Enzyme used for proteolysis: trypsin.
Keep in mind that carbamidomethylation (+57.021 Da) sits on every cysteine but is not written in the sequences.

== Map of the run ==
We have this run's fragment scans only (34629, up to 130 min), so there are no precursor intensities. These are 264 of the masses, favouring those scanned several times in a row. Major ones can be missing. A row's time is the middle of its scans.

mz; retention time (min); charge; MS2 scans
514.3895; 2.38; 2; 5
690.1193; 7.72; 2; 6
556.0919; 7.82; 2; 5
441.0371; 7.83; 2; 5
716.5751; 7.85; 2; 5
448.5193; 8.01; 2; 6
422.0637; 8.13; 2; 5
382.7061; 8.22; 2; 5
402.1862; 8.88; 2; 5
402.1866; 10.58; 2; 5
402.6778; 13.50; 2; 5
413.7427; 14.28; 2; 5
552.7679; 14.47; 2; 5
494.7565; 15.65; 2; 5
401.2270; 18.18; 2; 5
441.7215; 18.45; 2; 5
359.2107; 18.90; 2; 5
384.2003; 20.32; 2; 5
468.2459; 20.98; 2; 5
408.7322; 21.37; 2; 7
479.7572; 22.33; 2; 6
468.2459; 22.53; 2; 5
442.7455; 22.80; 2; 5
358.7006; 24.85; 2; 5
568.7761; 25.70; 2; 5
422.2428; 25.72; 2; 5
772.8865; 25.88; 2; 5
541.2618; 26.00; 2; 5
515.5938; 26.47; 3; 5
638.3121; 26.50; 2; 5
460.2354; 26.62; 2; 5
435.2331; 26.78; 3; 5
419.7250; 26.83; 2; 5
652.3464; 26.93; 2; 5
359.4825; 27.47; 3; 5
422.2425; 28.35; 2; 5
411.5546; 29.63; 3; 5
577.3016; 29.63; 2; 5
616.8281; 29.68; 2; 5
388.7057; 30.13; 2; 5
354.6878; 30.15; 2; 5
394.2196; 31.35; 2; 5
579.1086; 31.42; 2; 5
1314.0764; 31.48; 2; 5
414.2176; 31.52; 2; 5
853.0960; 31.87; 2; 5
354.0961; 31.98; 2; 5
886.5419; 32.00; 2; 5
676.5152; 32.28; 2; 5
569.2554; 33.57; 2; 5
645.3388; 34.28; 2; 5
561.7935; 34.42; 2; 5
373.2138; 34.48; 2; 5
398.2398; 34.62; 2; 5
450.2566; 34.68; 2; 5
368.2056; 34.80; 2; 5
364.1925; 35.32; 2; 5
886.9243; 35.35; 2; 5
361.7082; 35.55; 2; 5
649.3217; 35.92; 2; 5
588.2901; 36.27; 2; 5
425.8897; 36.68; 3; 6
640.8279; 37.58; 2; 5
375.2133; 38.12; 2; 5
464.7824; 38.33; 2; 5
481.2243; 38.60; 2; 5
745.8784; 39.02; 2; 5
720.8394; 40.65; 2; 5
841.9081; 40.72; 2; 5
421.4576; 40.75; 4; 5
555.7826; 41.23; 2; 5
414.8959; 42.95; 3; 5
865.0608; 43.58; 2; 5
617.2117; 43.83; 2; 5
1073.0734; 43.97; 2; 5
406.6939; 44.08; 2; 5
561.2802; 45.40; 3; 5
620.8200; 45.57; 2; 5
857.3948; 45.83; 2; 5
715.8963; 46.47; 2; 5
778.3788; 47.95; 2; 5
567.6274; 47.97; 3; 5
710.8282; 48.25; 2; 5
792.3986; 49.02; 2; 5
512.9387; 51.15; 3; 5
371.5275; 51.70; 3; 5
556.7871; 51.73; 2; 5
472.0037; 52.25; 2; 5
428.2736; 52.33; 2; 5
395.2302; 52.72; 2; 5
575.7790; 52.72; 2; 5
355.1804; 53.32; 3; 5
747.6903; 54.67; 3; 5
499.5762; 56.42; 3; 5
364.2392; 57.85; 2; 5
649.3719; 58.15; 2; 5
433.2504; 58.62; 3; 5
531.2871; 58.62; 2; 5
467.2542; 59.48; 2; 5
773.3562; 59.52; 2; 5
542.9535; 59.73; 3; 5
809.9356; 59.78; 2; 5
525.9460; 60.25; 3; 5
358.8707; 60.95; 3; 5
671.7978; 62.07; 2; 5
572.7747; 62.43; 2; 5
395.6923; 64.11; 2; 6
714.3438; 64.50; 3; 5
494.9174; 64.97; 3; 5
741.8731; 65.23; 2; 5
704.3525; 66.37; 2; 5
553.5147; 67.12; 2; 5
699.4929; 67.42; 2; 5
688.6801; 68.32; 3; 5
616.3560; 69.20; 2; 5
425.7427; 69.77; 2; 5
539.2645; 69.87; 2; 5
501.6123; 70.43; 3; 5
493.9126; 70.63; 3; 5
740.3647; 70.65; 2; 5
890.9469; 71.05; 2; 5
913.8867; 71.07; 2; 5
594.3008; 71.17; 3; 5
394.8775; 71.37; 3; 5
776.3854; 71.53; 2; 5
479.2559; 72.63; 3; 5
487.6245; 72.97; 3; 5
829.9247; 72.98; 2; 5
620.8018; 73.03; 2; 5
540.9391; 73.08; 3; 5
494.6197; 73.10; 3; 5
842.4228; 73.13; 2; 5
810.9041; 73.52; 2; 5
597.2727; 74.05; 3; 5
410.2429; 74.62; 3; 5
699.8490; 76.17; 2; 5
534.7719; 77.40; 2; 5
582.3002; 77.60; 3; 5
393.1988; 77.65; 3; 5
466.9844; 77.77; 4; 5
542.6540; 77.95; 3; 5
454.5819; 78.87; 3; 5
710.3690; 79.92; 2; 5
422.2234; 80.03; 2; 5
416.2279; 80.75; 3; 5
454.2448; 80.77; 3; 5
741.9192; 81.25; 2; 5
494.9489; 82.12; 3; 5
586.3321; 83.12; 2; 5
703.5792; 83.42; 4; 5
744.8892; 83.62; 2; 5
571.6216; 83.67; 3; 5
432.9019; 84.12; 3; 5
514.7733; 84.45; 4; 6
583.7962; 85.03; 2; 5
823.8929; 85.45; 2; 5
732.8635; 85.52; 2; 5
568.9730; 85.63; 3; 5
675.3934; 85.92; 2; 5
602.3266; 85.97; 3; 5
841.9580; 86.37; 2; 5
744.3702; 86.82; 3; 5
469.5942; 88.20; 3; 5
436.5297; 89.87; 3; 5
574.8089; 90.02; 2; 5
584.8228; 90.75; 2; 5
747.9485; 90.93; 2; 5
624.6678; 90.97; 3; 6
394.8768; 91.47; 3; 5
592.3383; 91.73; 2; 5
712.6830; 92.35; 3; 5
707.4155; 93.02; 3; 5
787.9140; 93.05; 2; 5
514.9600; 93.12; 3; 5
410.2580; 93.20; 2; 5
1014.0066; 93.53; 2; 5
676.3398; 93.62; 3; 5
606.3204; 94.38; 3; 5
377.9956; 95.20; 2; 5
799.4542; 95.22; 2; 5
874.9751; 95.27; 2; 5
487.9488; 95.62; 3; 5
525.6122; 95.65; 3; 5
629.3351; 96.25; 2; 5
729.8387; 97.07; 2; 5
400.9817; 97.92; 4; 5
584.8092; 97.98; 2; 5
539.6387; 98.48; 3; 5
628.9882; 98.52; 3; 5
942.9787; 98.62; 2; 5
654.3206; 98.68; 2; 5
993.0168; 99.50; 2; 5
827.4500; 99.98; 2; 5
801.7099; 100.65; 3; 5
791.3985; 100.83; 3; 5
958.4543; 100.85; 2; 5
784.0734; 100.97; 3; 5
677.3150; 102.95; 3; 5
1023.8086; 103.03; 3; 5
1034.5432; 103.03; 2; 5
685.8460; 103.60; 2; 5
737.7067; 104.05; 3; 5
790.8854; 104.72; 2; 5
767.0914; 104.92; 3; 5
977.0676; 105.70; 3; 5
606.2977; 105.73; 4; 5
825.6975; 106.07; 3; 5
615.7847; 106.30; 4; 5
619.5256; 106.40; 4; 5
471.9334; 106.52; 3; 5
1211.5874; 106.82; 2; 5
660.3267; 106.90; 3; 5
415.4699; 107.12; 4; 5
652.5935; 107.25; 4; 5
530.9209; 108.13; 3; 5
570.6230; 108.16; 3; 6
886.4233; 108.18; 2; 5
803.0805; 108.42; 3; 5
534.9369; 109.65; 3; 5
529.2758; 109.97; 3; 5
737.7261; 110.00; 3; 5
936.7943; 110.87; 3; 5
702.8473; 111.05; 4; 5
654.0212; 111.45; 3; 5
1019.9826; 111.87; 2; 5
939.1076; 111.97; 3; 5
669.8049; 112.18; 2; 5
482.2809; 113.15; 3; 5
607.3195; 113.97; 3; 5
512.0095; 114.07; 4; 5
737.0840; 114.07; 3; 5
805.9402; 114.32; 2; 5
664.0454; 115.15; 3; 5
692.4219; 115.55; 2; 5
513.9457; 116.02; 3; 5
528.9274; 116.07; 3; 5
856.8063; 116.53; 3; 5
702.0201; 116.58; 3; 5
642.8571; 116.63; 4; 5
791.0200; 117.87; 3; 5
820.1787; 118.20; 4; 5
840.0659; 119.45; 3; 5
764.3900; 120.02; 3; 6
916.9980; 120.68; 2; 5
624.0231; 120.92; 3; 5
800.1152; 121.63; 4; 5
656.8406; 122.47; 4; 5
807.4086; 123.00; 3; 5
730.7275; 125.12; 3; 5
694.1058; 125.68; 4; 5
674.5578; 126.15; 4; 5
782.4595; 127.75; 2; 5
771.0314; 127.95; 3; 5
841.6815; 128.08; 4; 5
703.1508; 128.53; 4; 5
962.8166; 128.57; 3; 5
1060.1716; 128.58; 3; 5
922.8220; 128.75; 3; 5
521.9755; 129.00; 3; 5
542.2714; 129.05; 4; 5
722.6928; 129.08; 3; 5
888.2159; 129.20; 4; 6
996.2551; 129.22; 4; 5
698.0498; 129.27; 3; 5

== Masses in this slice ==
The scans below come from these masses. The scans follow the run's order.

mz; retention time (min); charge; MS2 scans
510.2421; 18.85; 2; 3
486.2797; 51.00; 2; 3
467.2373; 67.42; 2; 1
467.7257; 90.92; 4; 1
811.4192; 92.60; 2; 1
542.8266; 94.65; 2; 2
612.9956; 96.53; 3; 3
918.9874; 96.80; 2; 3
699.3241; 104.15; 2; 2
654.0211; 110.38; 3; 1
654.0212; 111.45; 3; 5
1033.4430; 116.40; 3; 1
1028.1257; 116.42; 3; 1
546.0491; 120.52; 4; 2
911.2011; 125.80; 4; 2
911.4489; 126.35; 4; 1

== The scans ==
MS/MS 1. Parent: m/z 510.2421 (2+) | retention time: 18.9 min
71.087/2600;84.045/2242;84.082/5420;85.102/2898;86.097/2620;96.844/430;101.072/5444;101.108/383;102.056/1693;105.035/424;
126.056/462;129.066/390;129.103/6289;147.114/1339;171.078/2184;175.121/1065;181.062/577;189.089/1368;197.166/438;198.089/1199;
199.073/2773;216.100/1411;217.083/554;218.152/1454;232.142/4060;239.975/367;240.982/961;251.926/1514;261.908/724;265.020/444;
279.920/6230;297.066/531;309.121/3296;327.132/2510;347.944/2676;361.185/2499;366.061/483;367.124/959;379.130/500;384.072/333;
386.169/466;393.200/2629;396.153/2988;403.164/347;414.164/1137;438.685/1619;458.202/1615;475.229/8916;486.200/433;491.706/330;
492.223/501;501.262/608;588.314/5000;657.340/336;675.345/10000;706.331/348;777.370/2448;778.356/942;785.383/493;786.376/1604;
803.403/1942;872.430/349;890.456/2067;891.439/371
Assigned peaks: {"175.121": "y1 +R", "232.142": "y2 +G", "361.185": "y3 +E", "475.229": "y4 +N", "588.314": "y5 +L", "675.345": "y6 +S", "803.403": "y7 +Q", "217.083": "b2 +ES", "458.202": "y4-17", "657.340": "y6-18", "786.376": "y7-17", "393.200": "y7-18^2+", "872.430": "y8-18", "199.073": "b2-18", "327.132": "b3-18", "414.164": "b4-18", "102.056": "a1", "189.089": "a2", "198.089": "internal-SQ-18", "216.100": "internal-SQ", "84.045": "imm E-18", "86.097": "imm L/I", "101.072": "imm Q"}
Proposed sequence: ESQSLNEGR
Posterior probability: 0.99

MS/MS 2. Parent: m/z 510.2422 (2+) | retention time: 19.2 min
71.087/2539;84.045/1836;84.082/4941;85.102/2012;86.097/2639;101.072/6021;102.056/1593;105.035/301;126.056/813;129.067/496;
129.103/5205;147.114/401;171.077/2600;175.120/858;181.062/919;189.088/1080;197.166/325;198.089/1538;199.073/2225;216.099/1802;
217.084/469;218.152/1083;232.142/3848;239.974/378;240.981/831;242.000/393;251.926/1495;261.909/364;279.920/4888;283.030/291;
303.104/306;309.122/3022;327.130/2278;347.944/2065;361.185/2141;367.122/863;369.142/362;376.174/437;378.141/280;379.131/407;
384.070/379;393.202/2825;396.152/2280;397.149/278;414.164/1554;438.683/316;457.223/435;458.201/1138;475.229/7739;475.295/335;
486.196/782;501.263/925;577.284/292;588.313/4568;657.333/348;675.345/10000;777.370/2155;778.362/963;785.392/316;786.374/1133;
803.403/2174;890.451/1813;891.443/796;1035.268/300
The same precursor as scan 1 and at about the same time. Recurring here: scan 1's b2, y1, y2, y3, y4, y5, y6 and y7.
Assigned peaks: {"175.120": "y1 +R", "232.142": "y2 +G", "361.185": "y3 +E", "475.229": "y4 +N", "588.313": "y5 +L", "675.345": "y6 +S", "803.403": "y7 +Q", "217.084": "b2 +ES", "457.223": "y4-18", "458.201": "y4-17", "657.333": "y6-18", "785.392": "y7-18", "786.374": "y7-17", "393.202": "y7-18^2+", "199.073": "b2-18", "327.130": "b3-18", "414.164": "b4-18", "102.056": "a1", "189.088": "a2", "198.089": "internal-SQ-18", "216.099": "internal-SQ", "84.045": "imm E-18", "86.097": "imm L/I", "101.072": "imm Q"}
Proposed sequence: ESQSLNEGR
Posterior probability: 0.99

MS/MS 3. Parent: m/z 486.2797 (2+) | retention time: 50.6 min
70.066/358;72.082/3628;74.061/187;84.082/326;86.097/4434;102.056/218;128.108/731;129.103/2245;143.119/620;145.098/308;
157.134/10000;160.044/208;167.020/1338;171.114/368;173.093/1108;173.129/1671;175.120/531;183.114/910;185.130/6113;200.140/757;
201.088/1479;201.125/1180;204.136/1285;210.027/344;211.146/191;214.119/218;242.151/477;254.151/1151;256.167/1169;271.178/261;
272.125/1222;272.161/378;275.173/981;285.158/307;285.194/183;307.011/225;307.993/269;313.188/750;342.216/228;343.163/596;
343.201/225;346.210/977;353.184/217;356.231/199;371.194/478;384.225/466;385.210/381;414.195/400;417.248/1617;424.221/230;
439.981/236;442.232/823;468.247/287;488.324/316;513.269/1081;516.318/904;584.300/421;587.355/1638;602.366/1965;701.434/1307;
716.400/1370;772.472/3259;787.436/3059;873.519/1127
Assigned peaks: {"204.136": "y2 +KG", "275.173": "y3 +A", "346.210": "y4 +A", "417.248": "y5 +A", "516.318": "y6 +V", "587.355": "y7 +A", "716.400": "y8 +E", "787.436": "y9 +A", "185.130": "b2 +AL", "256.167": "b3 +A", "385.210": "b4 +E", "157.134": "a2", "143.119": "internal-AV-28", "171.114": "internal-AV", "173.093": "internal-AE-28", "200.140": "internal-AK", "201.088": "internal-AE", "214.119": "internal-AAA", "242.151": "internal-AVA", "271.178": "internal-AAK", "272.125": "internal-AEA", "313.188": "internal-AVAA", "342.216": "internal-AAAK", "371.194": "internal-AEAV", "72.082": "imm V", "84.082": "imm K-17", "86.097": "imm L/I", "102.056": "imm E"}
Proposed sequence: ALAEAVAAAKG
Posterior probability: 0.99

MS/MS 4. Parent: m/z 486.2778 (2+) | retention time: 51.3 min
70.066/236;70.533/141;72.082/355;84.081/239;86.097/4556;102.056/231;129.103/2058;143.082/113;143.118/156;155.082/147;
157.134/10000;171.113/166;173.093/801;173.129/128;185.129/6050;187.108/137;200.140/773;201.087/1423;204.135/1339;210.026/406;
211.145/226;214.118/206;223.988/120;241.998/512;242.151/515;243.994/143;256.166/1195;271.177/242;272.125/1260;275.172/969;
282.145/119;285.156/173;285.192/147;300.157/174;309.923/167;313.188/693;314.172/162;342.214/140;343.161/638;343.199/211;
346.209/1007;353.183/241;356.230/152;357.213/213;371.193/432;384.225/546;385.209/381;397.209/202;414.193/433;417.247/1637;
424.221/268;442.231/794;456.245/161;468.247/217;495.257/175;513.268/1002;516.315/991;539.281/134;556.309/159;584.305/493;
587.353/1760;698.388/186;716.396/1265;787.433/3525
The same precursor as scan 3. Shared peaks include scan 3's y2, y3, y4, y5, y6, y7, y8 and y9.
Assigned peaks: {"204.135": "y2 +KG", "275.172": "y3 +A", "346.209": "y4 +A", "417.247": "y5 +A", "516.315": "y6 +V", "587.353": "y7 +A", "716.396": "y8 +E", "787.433": "y9 +A", "185.129": "b2 +AL", "256.166": "b3 +A", "385.209": "b4 +E", "456.245": "b5 +A", "187.108": "y2-17", "698.388": "y8-18", "157.134": "a2", "357.213": "a4", "143.082": "internal-AA", "143.118": "internal-AV-28", "171.113": "internal-AV", "173.093": "internal-AE-28", "200.140": "internal-AK", "201.087": "internal-AE", "214.118": "internal-AAA", "242.151": "internal-AVA", "271.177": "internal-AAK", "272.125": "internal-AEA", "282.145": "internal-EAV-18", "300.157": "internal-EAV", "313.188": "internal-AVAA", "314.172": "internal-LAE", "342.214": "internal-AAAK", "371.193": "internal-AEAV", "72.082": "imm V", "84.081": "imm K-17", "86.097": "imm L/I", "102.056": "imm E"}
Proposed sequence: ALAEAVAAAKG
Posterior probability: 0.99

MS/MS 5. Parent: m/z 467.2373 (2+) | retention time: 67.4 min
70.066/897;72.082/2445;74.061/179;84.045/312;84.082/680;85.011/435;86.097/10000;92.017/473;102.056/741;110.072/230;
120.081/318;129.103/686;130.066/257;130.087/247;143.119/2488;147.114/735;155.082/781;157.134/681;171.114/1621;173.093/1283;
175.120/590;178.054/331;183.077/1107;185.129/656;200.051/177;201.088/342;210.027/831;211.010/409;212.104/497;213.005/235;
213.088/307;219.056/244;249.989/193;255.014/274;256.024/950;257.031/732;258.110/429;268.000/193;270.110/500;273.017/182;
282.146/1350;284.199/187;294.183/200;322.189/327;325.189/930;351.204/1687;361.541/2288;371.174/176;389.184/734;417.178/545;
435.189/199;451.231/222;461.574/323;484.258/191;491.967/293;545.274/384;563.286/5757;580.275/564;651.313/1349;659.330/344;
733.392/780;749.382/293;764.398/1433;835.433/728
Assigned peaks: {"147.114": "y1 +K", "294.183": "y2 +F", "351.204": "y3 +G", "563.286": "y5 +PD", "282.146": "y5^2+", "733.392": "y7 +GL", "201.088": "b2 +EA", "258.110": "b3 +G", "129.103": "y1-18", "130.087": "y1-17", "545.274": "y5-18", "183.077": "b2-18", "102.056": "a1", "173.093": "a2", "213.088": "internal-PD", "270.110": "internal-PDG", "417.178": "internal-PDGF", "70.066": "imm P", "84.045": "imm E-18", "84.082": "imm K-17", "86.097": "imm L/I", "120.081": "imm F"}
Proposed sequence: EAGLPDGFK
Posterior probability: 0.99
Likely also present: VALAEEFR (2+, m/z 467.75): b2 171.114, y1 175.120, b3 284.199, y2 322.189, y3 451.231, y4 580.275, y5 651.313, y6 764.398, y7 835.433

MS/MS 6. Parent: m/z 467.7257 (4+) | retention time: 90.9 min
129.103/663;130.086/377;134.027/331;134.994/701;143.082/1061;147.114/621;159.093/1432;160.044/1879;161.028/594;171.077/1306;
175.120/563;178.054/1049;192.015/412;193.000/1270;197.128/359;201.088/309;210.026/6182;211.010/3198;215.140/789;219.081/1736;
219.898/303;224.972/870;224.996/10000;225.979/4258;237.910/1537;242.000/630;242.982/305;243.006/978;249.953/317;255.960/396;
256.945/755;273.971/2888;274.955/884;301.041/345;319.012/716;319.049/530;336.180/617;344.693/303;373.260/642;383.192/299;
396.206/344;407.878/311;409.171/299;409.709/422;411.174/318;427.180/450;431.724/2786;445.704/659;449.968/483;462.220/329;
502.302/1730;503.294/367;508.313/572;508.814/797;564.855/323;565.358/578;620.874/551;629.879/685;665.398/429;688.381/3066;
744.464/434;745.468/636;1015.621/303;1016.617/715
Assigned peaks: none made
Proposed sequence: no confident match

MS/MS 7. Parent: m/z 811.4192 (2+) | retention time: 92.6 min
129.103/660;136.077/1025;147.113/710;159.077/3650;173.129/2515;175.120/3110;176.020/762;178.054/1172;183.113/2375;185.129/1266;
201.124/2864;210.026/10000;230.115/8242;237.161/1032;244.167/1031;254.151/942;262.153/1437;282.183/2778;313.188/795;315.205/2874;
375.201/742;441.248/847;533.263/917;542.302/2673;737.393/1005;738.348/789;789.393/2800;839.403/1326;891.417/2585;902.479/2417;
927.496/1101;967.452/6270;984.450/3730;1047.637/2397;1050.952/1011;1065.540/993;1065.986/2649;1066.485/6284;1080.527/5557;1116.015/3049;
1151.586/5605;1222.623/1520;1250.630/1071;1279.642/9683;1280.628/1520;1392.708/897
Assigned peaks: {"175.120": "y1 +R", "375.201": "y3 +AE", "738.348": "y6 +YAE", "839.403": "y7 +T", "967.452": "y8 +Q", "1080.527": "y9 +I", "1151.586": "y10 +A", "1222.623": "y11 +A", "1279.642": "y12 +G", "1392.708": "y13 +I", "159.077": "b2 +TG", "230.115": "b3 +A", "542.302": "b7", "185.129": "internal-AI", "313.188": "internal-AIQ", "136.077": "imm Y"}
Proposed sequence: TGAIGAAIQTYAEAER
Posterior probability: 0.90

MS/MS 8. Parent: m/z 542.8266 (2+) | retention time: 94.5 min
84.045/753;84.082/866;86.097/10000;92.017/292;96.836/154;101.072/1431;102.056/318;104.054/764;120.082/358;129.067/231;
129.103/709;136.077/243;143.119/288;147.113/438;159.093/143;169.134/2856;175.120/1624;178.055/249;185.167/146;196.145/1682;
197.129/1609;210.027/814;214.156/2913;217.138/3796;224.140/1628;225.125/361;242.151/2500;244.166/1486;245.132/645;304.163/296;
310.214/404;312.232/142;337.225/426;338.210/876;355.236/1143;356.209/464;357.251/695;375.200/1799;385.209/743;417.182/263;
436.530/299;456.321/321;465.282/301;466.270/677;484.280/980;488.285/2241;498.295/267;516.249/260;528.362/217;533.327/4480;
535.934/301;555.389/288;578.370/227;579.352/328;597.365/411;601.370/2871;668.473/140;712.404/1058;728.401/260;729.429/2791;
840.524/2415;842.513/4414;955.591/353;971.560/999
Assigned peaks: {"147.113": "y1 +K", "244.166": "y2 +P", "357.251": "y3 +L", "456.321": "y4 +V", "555.389": "y5 +V", "668.473": "y6 +L", "840.524": "y8 +GD", "971.560": "y9 +M", "245.132": "b2 +IM", "417.182": "b4 +GD", "728.401": "b7 +LVV", "129.103": "y1-18", "217.138": "a2", "310.214": "internal-VLP", "312.232": "internal-LVV", "385.209": "internal-GDLV", "84.082": "imm K-17", "86.097": "imm L/I", "104.054": "imm M"}
Proposed sequence: IMGDLVVLPK
Posterior probability: 0.99
Likely also present: QLLQLLAER (2+, m/z 542.33): y1 175.120, b2 242.151, y2 304.163, b3 355.236, y3 375.200, y4 488.285, y5 601.370, y6 729.429, y7 842.513, y8 955.591

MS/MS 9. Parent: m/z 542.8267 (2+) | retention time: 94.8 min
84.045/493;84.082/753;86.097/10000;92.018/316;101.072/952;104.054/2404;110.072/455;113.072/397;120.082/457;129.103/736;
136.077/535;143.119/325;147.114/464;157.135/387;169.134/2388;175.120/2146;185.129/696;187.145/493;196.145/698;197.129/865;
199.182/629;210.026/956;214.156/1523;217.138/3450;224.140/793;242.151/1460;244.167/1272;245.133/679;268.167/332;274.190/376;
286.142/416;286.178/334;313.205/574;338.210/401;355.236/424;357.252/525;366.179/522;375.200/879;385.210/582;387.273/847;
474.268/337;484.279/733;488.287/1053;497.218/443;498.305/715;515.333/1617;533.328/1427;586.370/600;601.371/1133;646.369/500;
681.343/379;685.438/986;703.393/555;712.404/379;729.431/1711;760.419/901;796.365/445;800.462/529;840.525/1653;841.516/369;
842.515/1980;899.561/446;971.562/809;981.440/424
The same precursor as scan 8 and at about the same time. Recurring here: that scan's b2, y1, y2, y3, y8 and y9.
Assigned peaks: {"147.114": "y1 +K", "244.167": "y2 +P", "357.252": "y3 +L", "840.525": "y8", "971.562": "y9 +M", "245.133": "b2 +IM", "129.103": "y1-18", "217.138": "a2", "286.142": "internal-GDL", "385.210": "internal-GDLV", "84.082": "imm K-17", "86.097": "imm L/I", "104.054": "imm M"}
Proposed sequence: IMGDLVVLPK
Posterior probability: 0.85
Other candidates: QLLQLLAER via the M+1 peak (0.10)
Likely also present: LDHMLADAGGMQLVR (3+, m/z 542.94): y1 175.120, y2 274.190, b3 366.179, y3 387.273, b4 497.218, y4 515.333, b6 681.343, y6 703.393, y7 760.419, b7 796.365

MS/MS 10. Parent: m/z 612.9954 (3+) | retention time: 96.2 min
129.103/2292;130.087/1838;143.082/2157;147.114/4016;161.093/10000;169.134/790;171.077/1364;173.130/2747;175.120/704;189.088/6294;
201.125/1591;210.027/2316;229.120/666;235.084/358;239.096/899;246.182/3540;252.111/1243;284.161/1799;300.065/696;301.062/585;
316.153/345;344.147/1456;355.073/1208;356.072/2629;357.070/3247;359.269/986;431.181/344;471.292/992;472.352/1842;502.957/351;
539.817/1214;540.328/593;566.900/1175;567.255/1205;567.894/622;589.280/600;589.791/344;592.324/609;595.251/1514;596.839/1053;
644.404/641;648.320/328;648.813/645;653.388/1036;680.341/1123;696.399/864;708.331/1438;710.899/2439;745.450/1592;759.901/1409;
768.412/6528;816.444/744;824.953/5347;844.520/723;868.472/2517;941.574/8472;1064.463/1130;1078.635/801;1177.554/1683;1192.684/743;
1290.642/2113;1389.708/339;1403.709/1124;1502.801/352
Assigned peaks: {"147.114": "y1 +K", "246.182": "y2 +V", "359.269": "y3 +L", "472.352": "y4 +L", "644.404": "y6 +GD", "745.450": "y7 +T", "844.520": "y8 +V", "941.574": "y9 +P", "471.292": "y9^2+", "1078.635": "y10 +H", "539.817": "y10^2+", "1192.684": "y11 +N", "596.839": "y11^2+", "653.388": "y12^2+ +I", "710.899": "y13^2+ +D", "768.412": "y14^2+ +D", "824.953": "y15^2+ +L", "868.472": "y16^2+ +S", "189.088": "b2 +TS", "129.103": "y1-18", "130.087": "y1-17", "759.901": "y14-17^2+", "816.444": "y15-17^2+", "171.077": "b2-18", "284.161": "b3-18", "161.093": "a2", "173.130": "internal-SL-28", "201.125": "internal-SL", "229.120": "internal-LD", "252.111": "internal-NH", "316.153": "internal-SLD", "344.147": "internal-LDD", "431.181": "internal-SLDD"}
Proposed sequence: TSLDDINHPVTGDLLVK
Posterior probability: 0.99

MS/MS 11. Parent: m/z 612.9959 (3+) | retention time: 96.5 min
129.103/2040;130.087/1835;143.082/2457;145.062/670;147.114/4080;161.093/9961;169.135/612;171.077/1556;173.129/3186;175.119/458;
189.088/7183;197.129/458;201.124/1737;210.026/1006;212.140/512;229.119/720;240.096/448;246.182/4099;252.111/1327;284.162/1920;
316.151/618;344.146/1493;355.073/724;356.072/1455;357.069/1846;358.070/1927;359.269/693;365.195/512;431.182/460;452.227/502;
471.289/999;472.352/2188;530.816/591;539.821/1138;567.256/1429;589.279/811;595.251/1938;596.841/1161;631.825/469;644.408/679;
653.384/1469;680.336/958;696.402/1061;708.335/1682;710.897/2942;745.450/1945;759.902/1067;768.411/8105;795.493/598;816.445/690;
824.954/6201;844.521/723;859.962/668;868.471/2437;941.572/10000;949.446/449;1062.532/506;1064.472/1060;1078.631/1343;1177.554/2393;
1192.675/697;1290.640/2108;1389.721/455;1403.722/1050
The same precursor as scan 10 and at about the same time. The peaks in common include that scan's y10^2+, y11, y11^2+, y12^2+, y13^2+, y14^2+, y15^2+ and y16^2+.
Assigned peaks: {"147.114": "y1 +K", "246.182": "y2 +V", "359.269": "y3 +L", "472.352": "y4 +L", "644.408": "y6 +GD", "745.450": "y7 +T", "844.521": "y8 +V", "941.572": "y9 +P", "471.289": "y9^2+", "1078.631": "y10 +H", "539.821": "y10^2+", "1192.675": "y11 +N", "596.841": "y11^2+", "653.384": "y12^2+ +I", "710.897": "y13^2+ +D", "768.411": "y14^2+ +D", "824.954": "y15^2+ +L", "868.471": "y16^2+ +S", "189.088": "b2 +TS", "129.103": "y1-18", "130.087": "y1-17", "530.816": "y10-18^2+", "759.902": "y14-17^2+", "816.445": "y15-17^2+", "859.962": "y16-17^2+", "171.077": "b2-18", "284.162": "b3-18", "161.093": "a2", "169.135": "internal-PV-28", "173.129": "internal-SL-28", "197.129": "internal-PV", "201.124": "internal-SL", "229.119": "internal-LD", "252.111": "internal-NH", "316.151": "internal-SLD", "344.146": "internal-LDD", "365.195": "internal-INH", "431.182": "internal-SLDD"}
Proposed sequence: TSLDDINHPVTGDLLVK
Posterior probability: 0.99

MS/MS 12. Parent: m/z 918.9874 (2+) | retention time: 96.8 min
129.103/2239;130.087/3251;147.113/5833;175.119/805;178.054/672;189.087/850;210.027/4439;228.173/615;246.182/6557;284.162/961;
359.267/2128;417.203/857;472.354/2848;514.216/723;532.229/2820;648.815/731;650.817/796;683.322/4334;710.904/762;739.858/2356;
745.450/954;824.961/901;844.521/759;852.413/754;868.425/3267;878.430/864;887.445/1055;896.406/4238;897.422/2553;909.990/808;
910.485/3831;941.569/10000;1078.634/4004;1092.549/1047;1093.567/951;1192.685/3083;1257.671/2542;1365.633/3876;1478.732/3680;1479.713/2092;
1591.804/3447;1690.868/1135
The same neutral mass as scan 10, in a different charge state. Shared peaks include that scan's y4, y7, y8, y9, y10, y11, y13^2+ and y15^2+.
Assigned peaks: {"147.113": "y1 +K", "246.182": "y2 +V", "359.267": "y3 +L", "472.354": "y4 +L", "745.450": "y7 +TGD", "844.521": "y8 +V", "941.569": "y9 +P", "1078.634": "y10 +H", "1192.685": "y11 +N", "710.904": "y13^2+ +DI", "824.961": "y15^2+ +LD", "189.087": "b2 +TS", "417.203": "b4 +LD", "532.229": "b5 +D", "896.406": "b8 +INH", "1092.549": "b10 +PV", "1365.633": "b13 +TGD", "683.322": "b13^2+", "1478.732": "b14 +L", "739.858": "b14^2+", "1591.804": "b15 +L", "1690.868": "b16 +V", "129.103": "y1-18", "130.087": "y1-17", "228.173": "y2-18", "284.162": "b3-18", "514.216": "b5-18", "868.425": "a8", "909.990": "precursor-18^2+", "910.485": "precursor-17^2+"}
Proposed sequence: TSLDDINHPVTGDLLVK
Posterior probability: 0.99

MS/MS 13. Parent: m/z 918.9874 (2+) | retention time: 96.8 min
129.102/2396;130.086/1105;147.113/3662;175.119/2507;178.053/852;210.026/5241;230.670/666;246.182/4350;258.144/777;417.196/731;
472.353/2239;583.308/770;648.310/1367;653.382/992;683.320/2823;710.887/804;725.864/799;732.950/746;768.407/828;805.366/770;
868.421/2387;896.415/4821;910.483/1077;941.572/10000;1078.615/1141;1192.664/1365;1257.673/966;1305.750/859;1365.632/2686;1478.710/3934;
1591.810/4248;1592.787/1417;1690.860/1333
Same precursor as scan 12 and at about the same time. The peaks in common include scan 12's b16, y1, y2, y4, y9, y10, y11 and y13^2+.
Assigned peaks: {"147.113": "y1 +K", "246.182": "y2 +V", "472.353": "y4 +LL", "941.572": "y9", "1078.615": "y10 +H", "1192.664": "y11 +N", "1305.750": "y12 +I", "653.382": "y12^2+", "710.887": "y13^2+ +D", "768.407": "y14^2+ +D", "417.196": "b4", "896.415": "b8", "1365.632": "b13", "683.320": "b13^2+", "1478.710": "b14 +L", "1591.810": "b15 +L", "1690.860": "b16 +V", "129.102": "y1-18", "130.086": "y1-17", "868.421": "a8", "910.483": "precursor-17^2+", "258.144": "internal-VTG", "583.308": "internal-PVTGDL"}
Proposed sequence: TSLDDINHPVTGDLLVK
Posterior probability: 0.99

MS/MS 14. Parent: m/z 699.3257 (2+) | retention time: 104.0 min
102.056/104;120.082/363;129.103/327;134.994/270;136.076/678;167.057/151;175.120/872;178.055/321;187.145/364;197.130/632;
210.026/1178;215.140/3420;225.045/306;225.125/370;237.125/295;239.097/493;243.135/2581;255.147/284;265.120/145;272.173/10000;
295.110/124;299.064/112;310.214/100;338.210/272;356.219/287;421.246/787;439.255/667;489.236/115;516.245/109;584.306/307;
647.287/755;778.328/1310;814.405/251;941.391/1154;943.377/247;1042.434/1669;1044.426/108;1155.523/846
Assigned peaks: {"175.120": "y1 +R", "272.173": "y2 +P", "516.245": "y4 +ED", "647.287": "y5 +M", "778.328": "y6 +M", "941.391": "y7 +Y", "1042.434": "y8 +T", "1155.523": "y9 +L", "243.135": "b2 +EL", "356.219": "b3 +L", "255.147": "y2-17", "225.125": "b2-18", "338.210": "b3-18", "439.255": "b4-18", "102.056": "a1", "215.140": "a2", "237.125": "internal-TY-28", "265.120": "internal-TY", "295.110": "internal-YM", "136.076": "imm Y"}
Proposed sequence: ELLTYMMEDPR
Posterior probability: 0.99

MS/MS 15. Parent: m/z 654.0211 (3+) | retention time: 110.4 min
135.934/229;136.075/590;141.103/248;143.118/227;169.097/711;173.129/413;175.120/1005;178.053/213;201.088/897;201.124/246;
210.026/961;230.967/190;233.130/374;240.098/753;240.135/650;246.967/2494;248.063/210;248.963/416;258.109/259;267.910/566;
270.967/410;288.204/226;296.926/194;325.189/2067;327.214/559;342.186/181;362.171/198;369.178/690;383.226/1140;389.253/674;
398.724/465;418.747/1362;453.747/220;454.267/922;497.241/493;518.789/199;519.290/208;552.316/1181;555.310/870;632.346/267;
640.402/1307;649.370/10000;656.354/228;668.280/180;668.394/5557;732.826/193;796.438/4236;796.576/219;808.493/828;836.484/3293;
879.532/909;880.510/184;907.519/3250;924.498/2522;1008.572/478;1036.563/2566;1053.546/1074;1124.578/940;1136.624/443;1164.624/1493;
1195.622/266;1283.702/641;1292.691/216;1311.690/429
Assigned peaks: {"175.120": "y1 +R", "288.204": "y2 +L", "389.253": "y3 +T", "552.316": "y4 +Y", "649.370": "y5 +P", "325.189": "y5^2+", "796.438": "y6 +F", "398.724": "y6^2+", "924.498": "y7 +Q", "1053.546": "y8 +E", "1124.578": "y9 +A", "1195.622": "y10 +A", "327.214": "b3 +AVR", "555.310": "b5 +PM", "668.394": "b6 +L", "383.226": "b7^2+ +P", "836.484": "b8 +A", "418.747": "b8^2+", "907.519": "b9 +A", "454.267": "b9^2+", "1036.563": "b10 +E", "518.789": "b10^2+", "1164.624": "b11 +Q", "1311.690": "b12 +F", "656.354": "b12^2+", "632.346": "y5-17", "453.747": "y7-18^2+", "143.118": "a2", "640.402": "a6", "808.493": "a8", "879.532": "a9", "1008.572": "a10", "1136.624": "a11", "1283.702": "a12", "141.103": "internal-PA-28", "169.097": "internal-PA", "201.088": "internal-AE", "240.098": "internal-EQ-18", "240.135": "internal-PAA", "258.109": "internal-EQ", "342.186": "internal-PML", "362.171": "internal-PYT", "369.178": "internal-PAAE", "497.241": "internal-PAAEQ", "136.075": "imm Y", "519.290": "b10^2+ iso1"}
Proposed sequence: AVRPMLPAAEQFPYTLR
Posterior probability: 0.99

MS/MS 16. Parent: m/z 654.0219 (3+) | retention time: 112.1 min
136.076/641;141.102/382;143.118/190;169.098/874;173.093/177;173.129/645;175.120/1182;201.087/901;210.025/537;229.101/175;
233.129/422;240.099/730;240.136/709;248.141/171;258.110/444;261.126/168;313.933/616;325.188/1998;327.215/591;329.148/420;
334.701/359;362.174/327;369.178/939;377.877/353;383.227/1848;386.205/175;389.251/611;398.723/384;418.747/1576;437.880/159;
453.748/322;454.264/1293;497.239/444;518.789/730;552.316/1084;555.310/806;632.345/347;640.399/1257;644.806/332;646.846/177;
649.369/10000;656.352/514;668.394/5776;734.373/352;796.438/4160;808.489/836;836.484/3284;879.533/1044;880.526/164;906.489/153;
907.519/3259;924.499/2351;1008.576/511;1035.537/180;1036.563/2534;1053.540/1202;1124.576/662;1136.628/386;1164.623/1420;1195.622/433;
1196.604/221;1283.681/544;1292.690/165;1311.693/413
The same precursor as scan 15, but 2 min later. The peaks in common include scan 15's y5, y5^2+, y6, y6^2+, y7, y8, y9 and y10.
Assigned peaks: {"175.120": "y1 +R", "389.251": "y3 +TL", "552.316": "y4 +Y", "649.369": "y5 +P", "325.188": "y5^2+", "796.438": "y6 +F", "398.723": "y6^2+", "924.499": "y7 +Q", "1053.540": "y8 +E", "1124.576": "y9 +A", "1195.622": "y10 +A", "327.215": "b3 +AVR", "555.310": "b5 +PM", "668.394": "b6 +L", "334.701": "b6^2+", "383.227": "b7^2+ +P", "836.484": "b8 +A", "418.747": "b8^2+", "907.519": "b9 +A", "454.264": "b9^2+", "1036.563": "b10 +E", "518.789": "b10^2+", "1164.623": "b11 +Q", "1311.693": "b12 +F", "656.352": "b12^2+", "632.345": "y5-17", "906.489": "y7-18", "453.748": "y7-18^2+", "1035.537": "y8-18", "143.118": "a2", "640.399": "a6", "808.489": "a8", "1008.576": "a10", "1136.628": "a11", "141.102": "internal-PA-28", "169.098": "internal-PA", "173.093": "internal-AE-28", "201.087": "internal-AE", "229.101": "internal-PM", "233.129": "internal-PY-28", "240.099": "internal-EQ-18", "240.136": "internal-PAA", "258.110": "internal-EQ", "261.126": "internal-PY", "329.148": "internal-AEQ", "362.174": "internal-PYT", "369.178": "internal-PAAE", "497.239": "internal-PAAEQ", "136.076": "imm Y"}
Proposed sequence: AVRPMLPAAEQFPYTLR
Posterior probability: 0.99

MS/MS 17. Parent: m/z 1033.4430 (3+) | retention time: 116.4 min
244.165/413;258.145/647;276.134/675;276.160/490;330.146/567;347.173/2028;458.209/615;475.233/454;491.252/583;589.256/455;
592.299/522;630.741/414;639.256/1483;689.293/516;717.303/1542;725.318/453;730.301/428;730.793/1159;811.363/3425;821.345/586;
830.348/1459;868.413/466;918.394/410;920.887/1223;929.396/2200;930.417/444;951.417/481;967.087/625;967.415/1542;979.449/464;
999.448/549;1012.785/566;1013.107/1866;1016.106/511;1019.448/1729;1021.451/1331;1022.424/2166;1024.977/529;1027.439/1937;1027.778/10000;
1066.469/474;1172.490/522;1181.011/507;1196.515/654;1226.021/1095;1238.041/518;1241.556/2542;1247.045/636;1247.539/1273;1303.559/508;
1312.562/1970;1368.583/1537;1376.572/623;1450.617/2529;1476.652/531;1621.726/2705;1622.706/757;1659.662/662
Assigned peaks: {"276.160": "y2 +EK", "491.252": "y5 +GSA", "592.299": "y6 +T", "868.413": "y8 +EF", "999.448": "y9 +M", "1241.556": "y12 +GNA", "1621.726": "y16", "811.363": "y16^2+", "1196.515": "y23^2+", "1247.045": "y24^2+ +T", "1312.562": "y25^2+ +M", "967.087": "y27^3+ +FQ", "347.173": "b3 +QAF", "475.233": "b4 +Q", "1376.572": "b12", "258.145": "y2-18", "1238.041": "y24-18^2+", "1303.559": "y25-18^2+", "1476.652": "y28-18^2+", "330.146": "b3-17", "458.209": "b4-17", "589.256": "b5-17", "951.417": "b8-17", "1027.439": "precursor-18^3+", "1027.778": "precursor-17^3+", "967.415": "y27^3+ iso1", "1247.539": "y24^2+ iso1"}
Proposed sequence: QAFQMTNFAAEVTPPADGNAMEFTGSAEK + a calcium ion in place of two protons (+37.947 Da) (site open)
Posterior probability: 0.40

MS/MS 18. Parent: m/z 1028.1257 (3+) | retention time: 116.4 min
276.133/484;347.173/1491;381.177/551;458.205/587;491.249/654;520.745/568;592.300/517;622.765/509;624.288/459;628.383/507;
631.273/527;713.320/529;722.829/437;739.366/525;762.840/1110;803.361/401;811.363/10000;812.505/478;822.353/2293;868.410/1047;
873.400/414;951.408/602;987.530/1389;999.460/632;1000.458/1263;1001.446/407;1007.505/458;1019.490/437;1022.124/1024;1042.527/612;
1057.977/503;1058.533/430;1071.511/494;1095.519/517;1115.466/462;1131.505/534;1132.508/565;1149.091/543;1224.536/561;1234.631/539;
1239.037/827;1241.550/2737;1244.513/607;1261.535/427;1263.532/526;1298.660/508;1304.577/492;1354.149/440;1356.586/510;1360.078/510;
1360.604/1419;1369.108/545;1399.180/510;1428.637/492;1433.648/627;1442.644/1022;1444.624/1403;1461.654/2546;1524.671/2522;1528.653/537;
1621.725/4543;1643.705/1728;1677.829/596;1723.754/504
Assigned peaks: {"491.249": "y5", "592.300": "y6 +T", "739.366": "y7 +F", "868.410": "y8 +E", "999.460": "y9 +M", "1241.550": "y12 +GNA", "1356.586": "y13 +D", "1524.671": "y15 +PA", "762.840": "y15^2+", "1621.725": "y16 +P", "811.363": "y16^2+", "1057.977": "y21^2+", "1131.505": "y22^2+ +F", "1304.577": "y25^2+ +MTN", "347.173": "b3 +QAF", "1261.535": "b11", "1360.604": "b12 +V", "1461.654": "b13 +T", "1224.536": "y12-17", "458.205": "b4-17", "803.361": "b7-18", "951.408": "b8-17", "1244.513": "b11-17", "1444.624": "b13-17", "1022.124": "precursor-18^3+", "276.133": "internal-FQ", "381.177": "internal-PPAD"}
Proposed sequence: QAFQMTNFAAEVTPPADGNAMEFTGSAEK with a sodium ion in place of a proton (+21.982 Da); the site is not settled
Posterior probability: 0.90

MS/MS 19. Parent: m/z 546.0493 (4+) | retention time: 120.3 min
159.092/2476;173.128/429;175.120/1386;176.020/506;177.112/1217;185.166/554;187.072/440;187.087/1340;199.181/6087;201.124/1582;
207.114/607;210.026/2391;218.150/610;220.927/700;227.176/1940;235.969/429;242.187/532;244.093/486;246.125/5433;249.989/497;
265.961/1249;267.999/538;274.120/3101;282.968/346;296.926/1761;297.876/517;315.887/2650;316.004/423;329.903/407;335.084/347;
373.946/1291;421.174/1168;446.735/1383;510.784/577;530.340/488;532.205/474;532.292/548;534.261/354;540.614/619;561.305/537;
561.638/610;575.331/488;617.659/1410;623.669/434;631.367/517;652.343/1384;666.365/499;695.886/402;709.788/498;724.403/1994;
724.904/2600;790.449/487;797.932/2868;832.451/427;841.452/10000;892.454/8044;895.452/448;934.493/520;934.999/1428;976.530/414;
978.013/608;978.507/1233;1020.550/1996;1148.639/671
Assigned peaks: {"175.120": "y1 +R", "666.365": "y5", "892.454": "y7 +PE", "446.735": "y7^2+", "1020.550": "y8 +K", "510.784": "y8^2+", "1148.639": "y9 +K", "631.367": "y10^2+ +I", "695.886": "y11^2+ +E", "724.403": "y12^2+ +G", "797.932": "y13^2+ +F", "532.292": "y13^3+", "841.452": "y14^2+ +S", "561.305": "y14^3+", "934.493": "y15^2+ +W", "978.013": "y16^2+ +S", "652.343": "y16^3+", "227.176": "b2 +IL", "832.451": "y14-18^2+", "199.181": "a2", "173.128": "internal-LS-28", "187.072": "internal-GE", "201.124": "internal-LS", "242.187": "internal-IK", "246.125": "internal-SW-28", "274.120": "internal-SW", "421.174": "internal-SFGE", "159.092": "imm W", "561.638": "y14^3+ iso1", "724.904": "y12^2+ iso1", "978.507": "y16^2+ iso1"}
Proposed sequence: ILSWSFGEIKKPETINYR
Posterior probability: 0.99

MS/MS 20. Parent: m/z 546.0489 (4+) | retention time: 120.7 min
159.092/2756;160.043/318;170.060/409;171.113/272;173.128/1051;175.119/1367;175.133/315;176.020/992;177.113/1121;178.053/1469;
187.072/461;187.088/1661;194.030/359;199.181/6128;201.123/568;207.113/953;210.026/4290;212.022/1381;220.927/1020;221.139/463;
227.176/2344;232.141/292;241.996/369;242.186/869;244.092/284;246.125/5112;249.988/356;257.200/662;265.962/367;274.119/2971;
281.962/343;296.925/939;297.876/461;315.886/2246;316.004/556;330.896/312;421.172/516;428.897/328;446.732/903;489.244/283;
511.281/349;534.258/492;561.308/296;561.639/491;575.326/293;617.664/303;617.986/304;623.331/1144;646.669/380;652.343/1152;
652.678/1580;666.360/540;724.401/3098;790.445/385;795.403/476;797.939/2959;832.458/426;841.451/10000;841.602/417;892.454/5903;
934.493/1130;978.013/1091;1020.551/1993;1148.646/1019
Same precursor as scan 19 and at about the same time. Recurring here: scan 19's y9, y12^2+, y13^2+, y14^2+, y14^3+, y15^2+, y16^2+ and y16^3+.
Assigned peaks: {"175.119": "y1 +R", "666.360": "y5", "795.403": "y6 +E", "892.454": "y7 +P", "446.732": "y7^2+", "1020.551": "y8 +K", "1148.646": "y9 +K", "724.401": "y12^2+ +GEI", "797.939": "y13^2+ +F", "841.451": "y14^2+ +S", "561.308": "y14^3+", "934.493": "y15^2+ +W", "623.331": "y15^3+", "978.013": "y16^2+ +S", "652.343": "y16^3+", "227.176": "b2 +IL", "199.181": "a2", "173.128": "internal-LS-28", "187.072": "internal-GE", "201.123": "internal-LS", "242.186": "internal-IK", "246.125": "internal-SW-28", "257.200": "internal-KK", "274.119": "internal-SW", "421.172": "internal-SFGE", "159.092": "imm W", "561.639": "y14^3+ iso1", "652.678": "y16^3+ iso1"}
Proposed sequence: ILSWSFGEIKKPETINYR
Posterior probability: 0.99

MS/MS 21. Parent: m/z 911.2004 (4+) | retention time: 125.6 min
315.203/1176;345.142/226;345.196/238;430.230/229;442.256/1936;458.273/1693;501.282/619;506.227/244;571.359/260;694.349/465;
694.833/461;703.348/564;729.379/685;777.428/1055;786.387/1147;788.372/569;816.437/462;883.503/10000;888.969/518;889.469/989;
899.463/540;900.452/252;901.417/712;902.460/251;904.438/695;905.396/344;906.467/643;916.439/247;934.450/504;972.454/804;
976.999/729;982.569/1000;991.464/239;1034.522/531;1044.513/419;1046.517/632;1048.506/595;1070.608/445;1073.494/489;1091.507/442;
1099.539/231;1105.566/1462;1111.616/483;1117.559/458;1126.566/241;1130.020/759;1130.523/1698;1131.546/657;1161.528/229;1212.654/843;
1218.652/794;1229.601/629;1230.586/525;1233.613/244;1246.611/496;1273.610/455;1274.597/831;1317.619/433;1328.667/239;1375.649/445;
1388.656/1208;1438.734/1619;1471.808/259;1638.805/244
Assigned peaks: {"315.203": "y3 +PAK", "430.230": "y4 +D", "777.428": "y7 +PHL", "906.467": "y8 +E", "1034.522": "y9 +Q", "1105.566": "y10 +A", "1218.652": "y11 +L", "1438.734": "y13 +GY", "976.999": "y19^2+", "1126.566": "y21^2+ +WL", "1044.513": "b9", "1131.546": "b10 +S", "1317.619": "b12 +GE", "1388.656": "b13 +A", "694.833": "b13^2+", "1117.559": "y21-18^2+", "1246.611": "y24-17^2+", "345.142": "internal-SGEA"}
Proposed sequence: IMAGLDKEWSGEAWLADGATVGYLAQEPHLDPAK via the M+2 peak
Posterior probability: 0.90

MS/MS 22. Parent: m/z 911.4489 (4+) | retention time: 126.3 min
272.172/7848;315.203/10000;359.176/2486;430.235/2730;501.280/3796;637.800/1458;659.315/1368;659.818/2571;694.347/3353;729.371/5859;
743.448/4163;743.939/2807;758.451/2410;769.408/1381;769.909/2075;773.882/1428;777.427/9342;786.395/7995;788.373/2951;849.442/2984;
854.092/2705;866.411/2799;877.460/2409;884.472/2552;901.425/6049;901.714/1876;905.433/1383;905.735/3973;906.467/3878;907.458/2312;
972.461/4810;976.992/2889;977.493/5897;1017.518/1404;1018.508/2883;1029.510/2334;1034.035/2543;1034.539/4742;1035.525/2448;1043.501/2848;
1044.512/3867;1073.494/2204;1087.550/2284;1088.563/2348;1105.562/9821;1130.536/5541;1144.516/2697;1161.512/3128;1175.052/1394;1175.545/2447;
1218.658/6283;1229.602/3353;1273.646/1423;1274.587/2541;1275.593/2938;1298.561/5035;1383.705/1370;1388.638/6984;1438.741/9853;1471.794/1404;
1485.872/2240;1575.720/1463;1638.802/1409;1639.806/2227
Assigned peaks: {"315.203": "y3 +PAK", "430.235": "y4 +D", "777.427": "y7 +PHL", "906.467": "y8 +E", "1034.539": "y9 +Q", "1105.562": "y10 +A", "1218.658": "y11 +L", "1438.741": "y13 +GY", "769.408": "y14^2+ +V", "976.992": "y19^2+", "1044.512": "b9", "659.315": "b12^2+ +SGE", "1388.638": "b13 +A", "1017.518": "y9-17", "1087.550": "y10-18", "1043.501": "b20-17^2+", "659.818": "b12^2+ iso1", "769.909": "y14^2+ iso1", "977.493": "y19^2+ iso1", "1088.563": "y10-18 iso1"}
Proposed sequence: IMAGLDKEWSGEAWLADGATVGYLAQEPHLDPAK via the M+3 peak
Posterior probability: 0.90

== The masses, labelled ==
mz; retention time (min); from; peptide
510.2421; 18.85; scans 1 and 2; ESQSLNEGR
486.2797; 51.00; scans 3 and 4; ALAEAVAAAKG
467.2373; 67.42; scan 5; EAGLPDGFK
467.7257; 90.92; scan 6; unknown
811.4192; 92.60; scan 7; TGAIGAAIQTYAEAER
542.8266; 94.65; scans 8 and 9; IMGDLVVLPK
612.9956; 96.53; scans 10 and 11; TSLDDINHPVTGDLLVK
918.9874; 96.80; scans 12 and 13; TSLDDINHPVTGDLLVK
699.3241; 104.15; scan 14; ELLTYMMEDPR
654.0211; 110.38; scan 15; AVRPMLPAAEQFPYTLR
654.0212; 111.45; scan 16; AVRPMLPAAEQFPYTLR
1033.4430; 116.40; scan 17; QAFQMTNFAAEVTPPADGNAMEFTGSAEK + a calcium ion in place of two protons (+37.947 Da) (site open) (only a guess)
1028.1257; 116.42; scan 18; QAFQMTNFAAEVTPPADGNAMEFTGSAEK plus a sodium ion in place of a proton (+21.982 Da), site not determined
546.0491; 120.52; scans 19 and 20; ILSWSFGEIKKPETINYR
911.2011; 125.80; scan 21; IMAGLDKEWSGEAWLADGATVGYLAQEPHLDPAK via the M+2 peak
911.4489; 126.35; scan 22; IMAGLDKEWSGEAWLADGATVGYLAQEPHLDPAK via the M+3 peak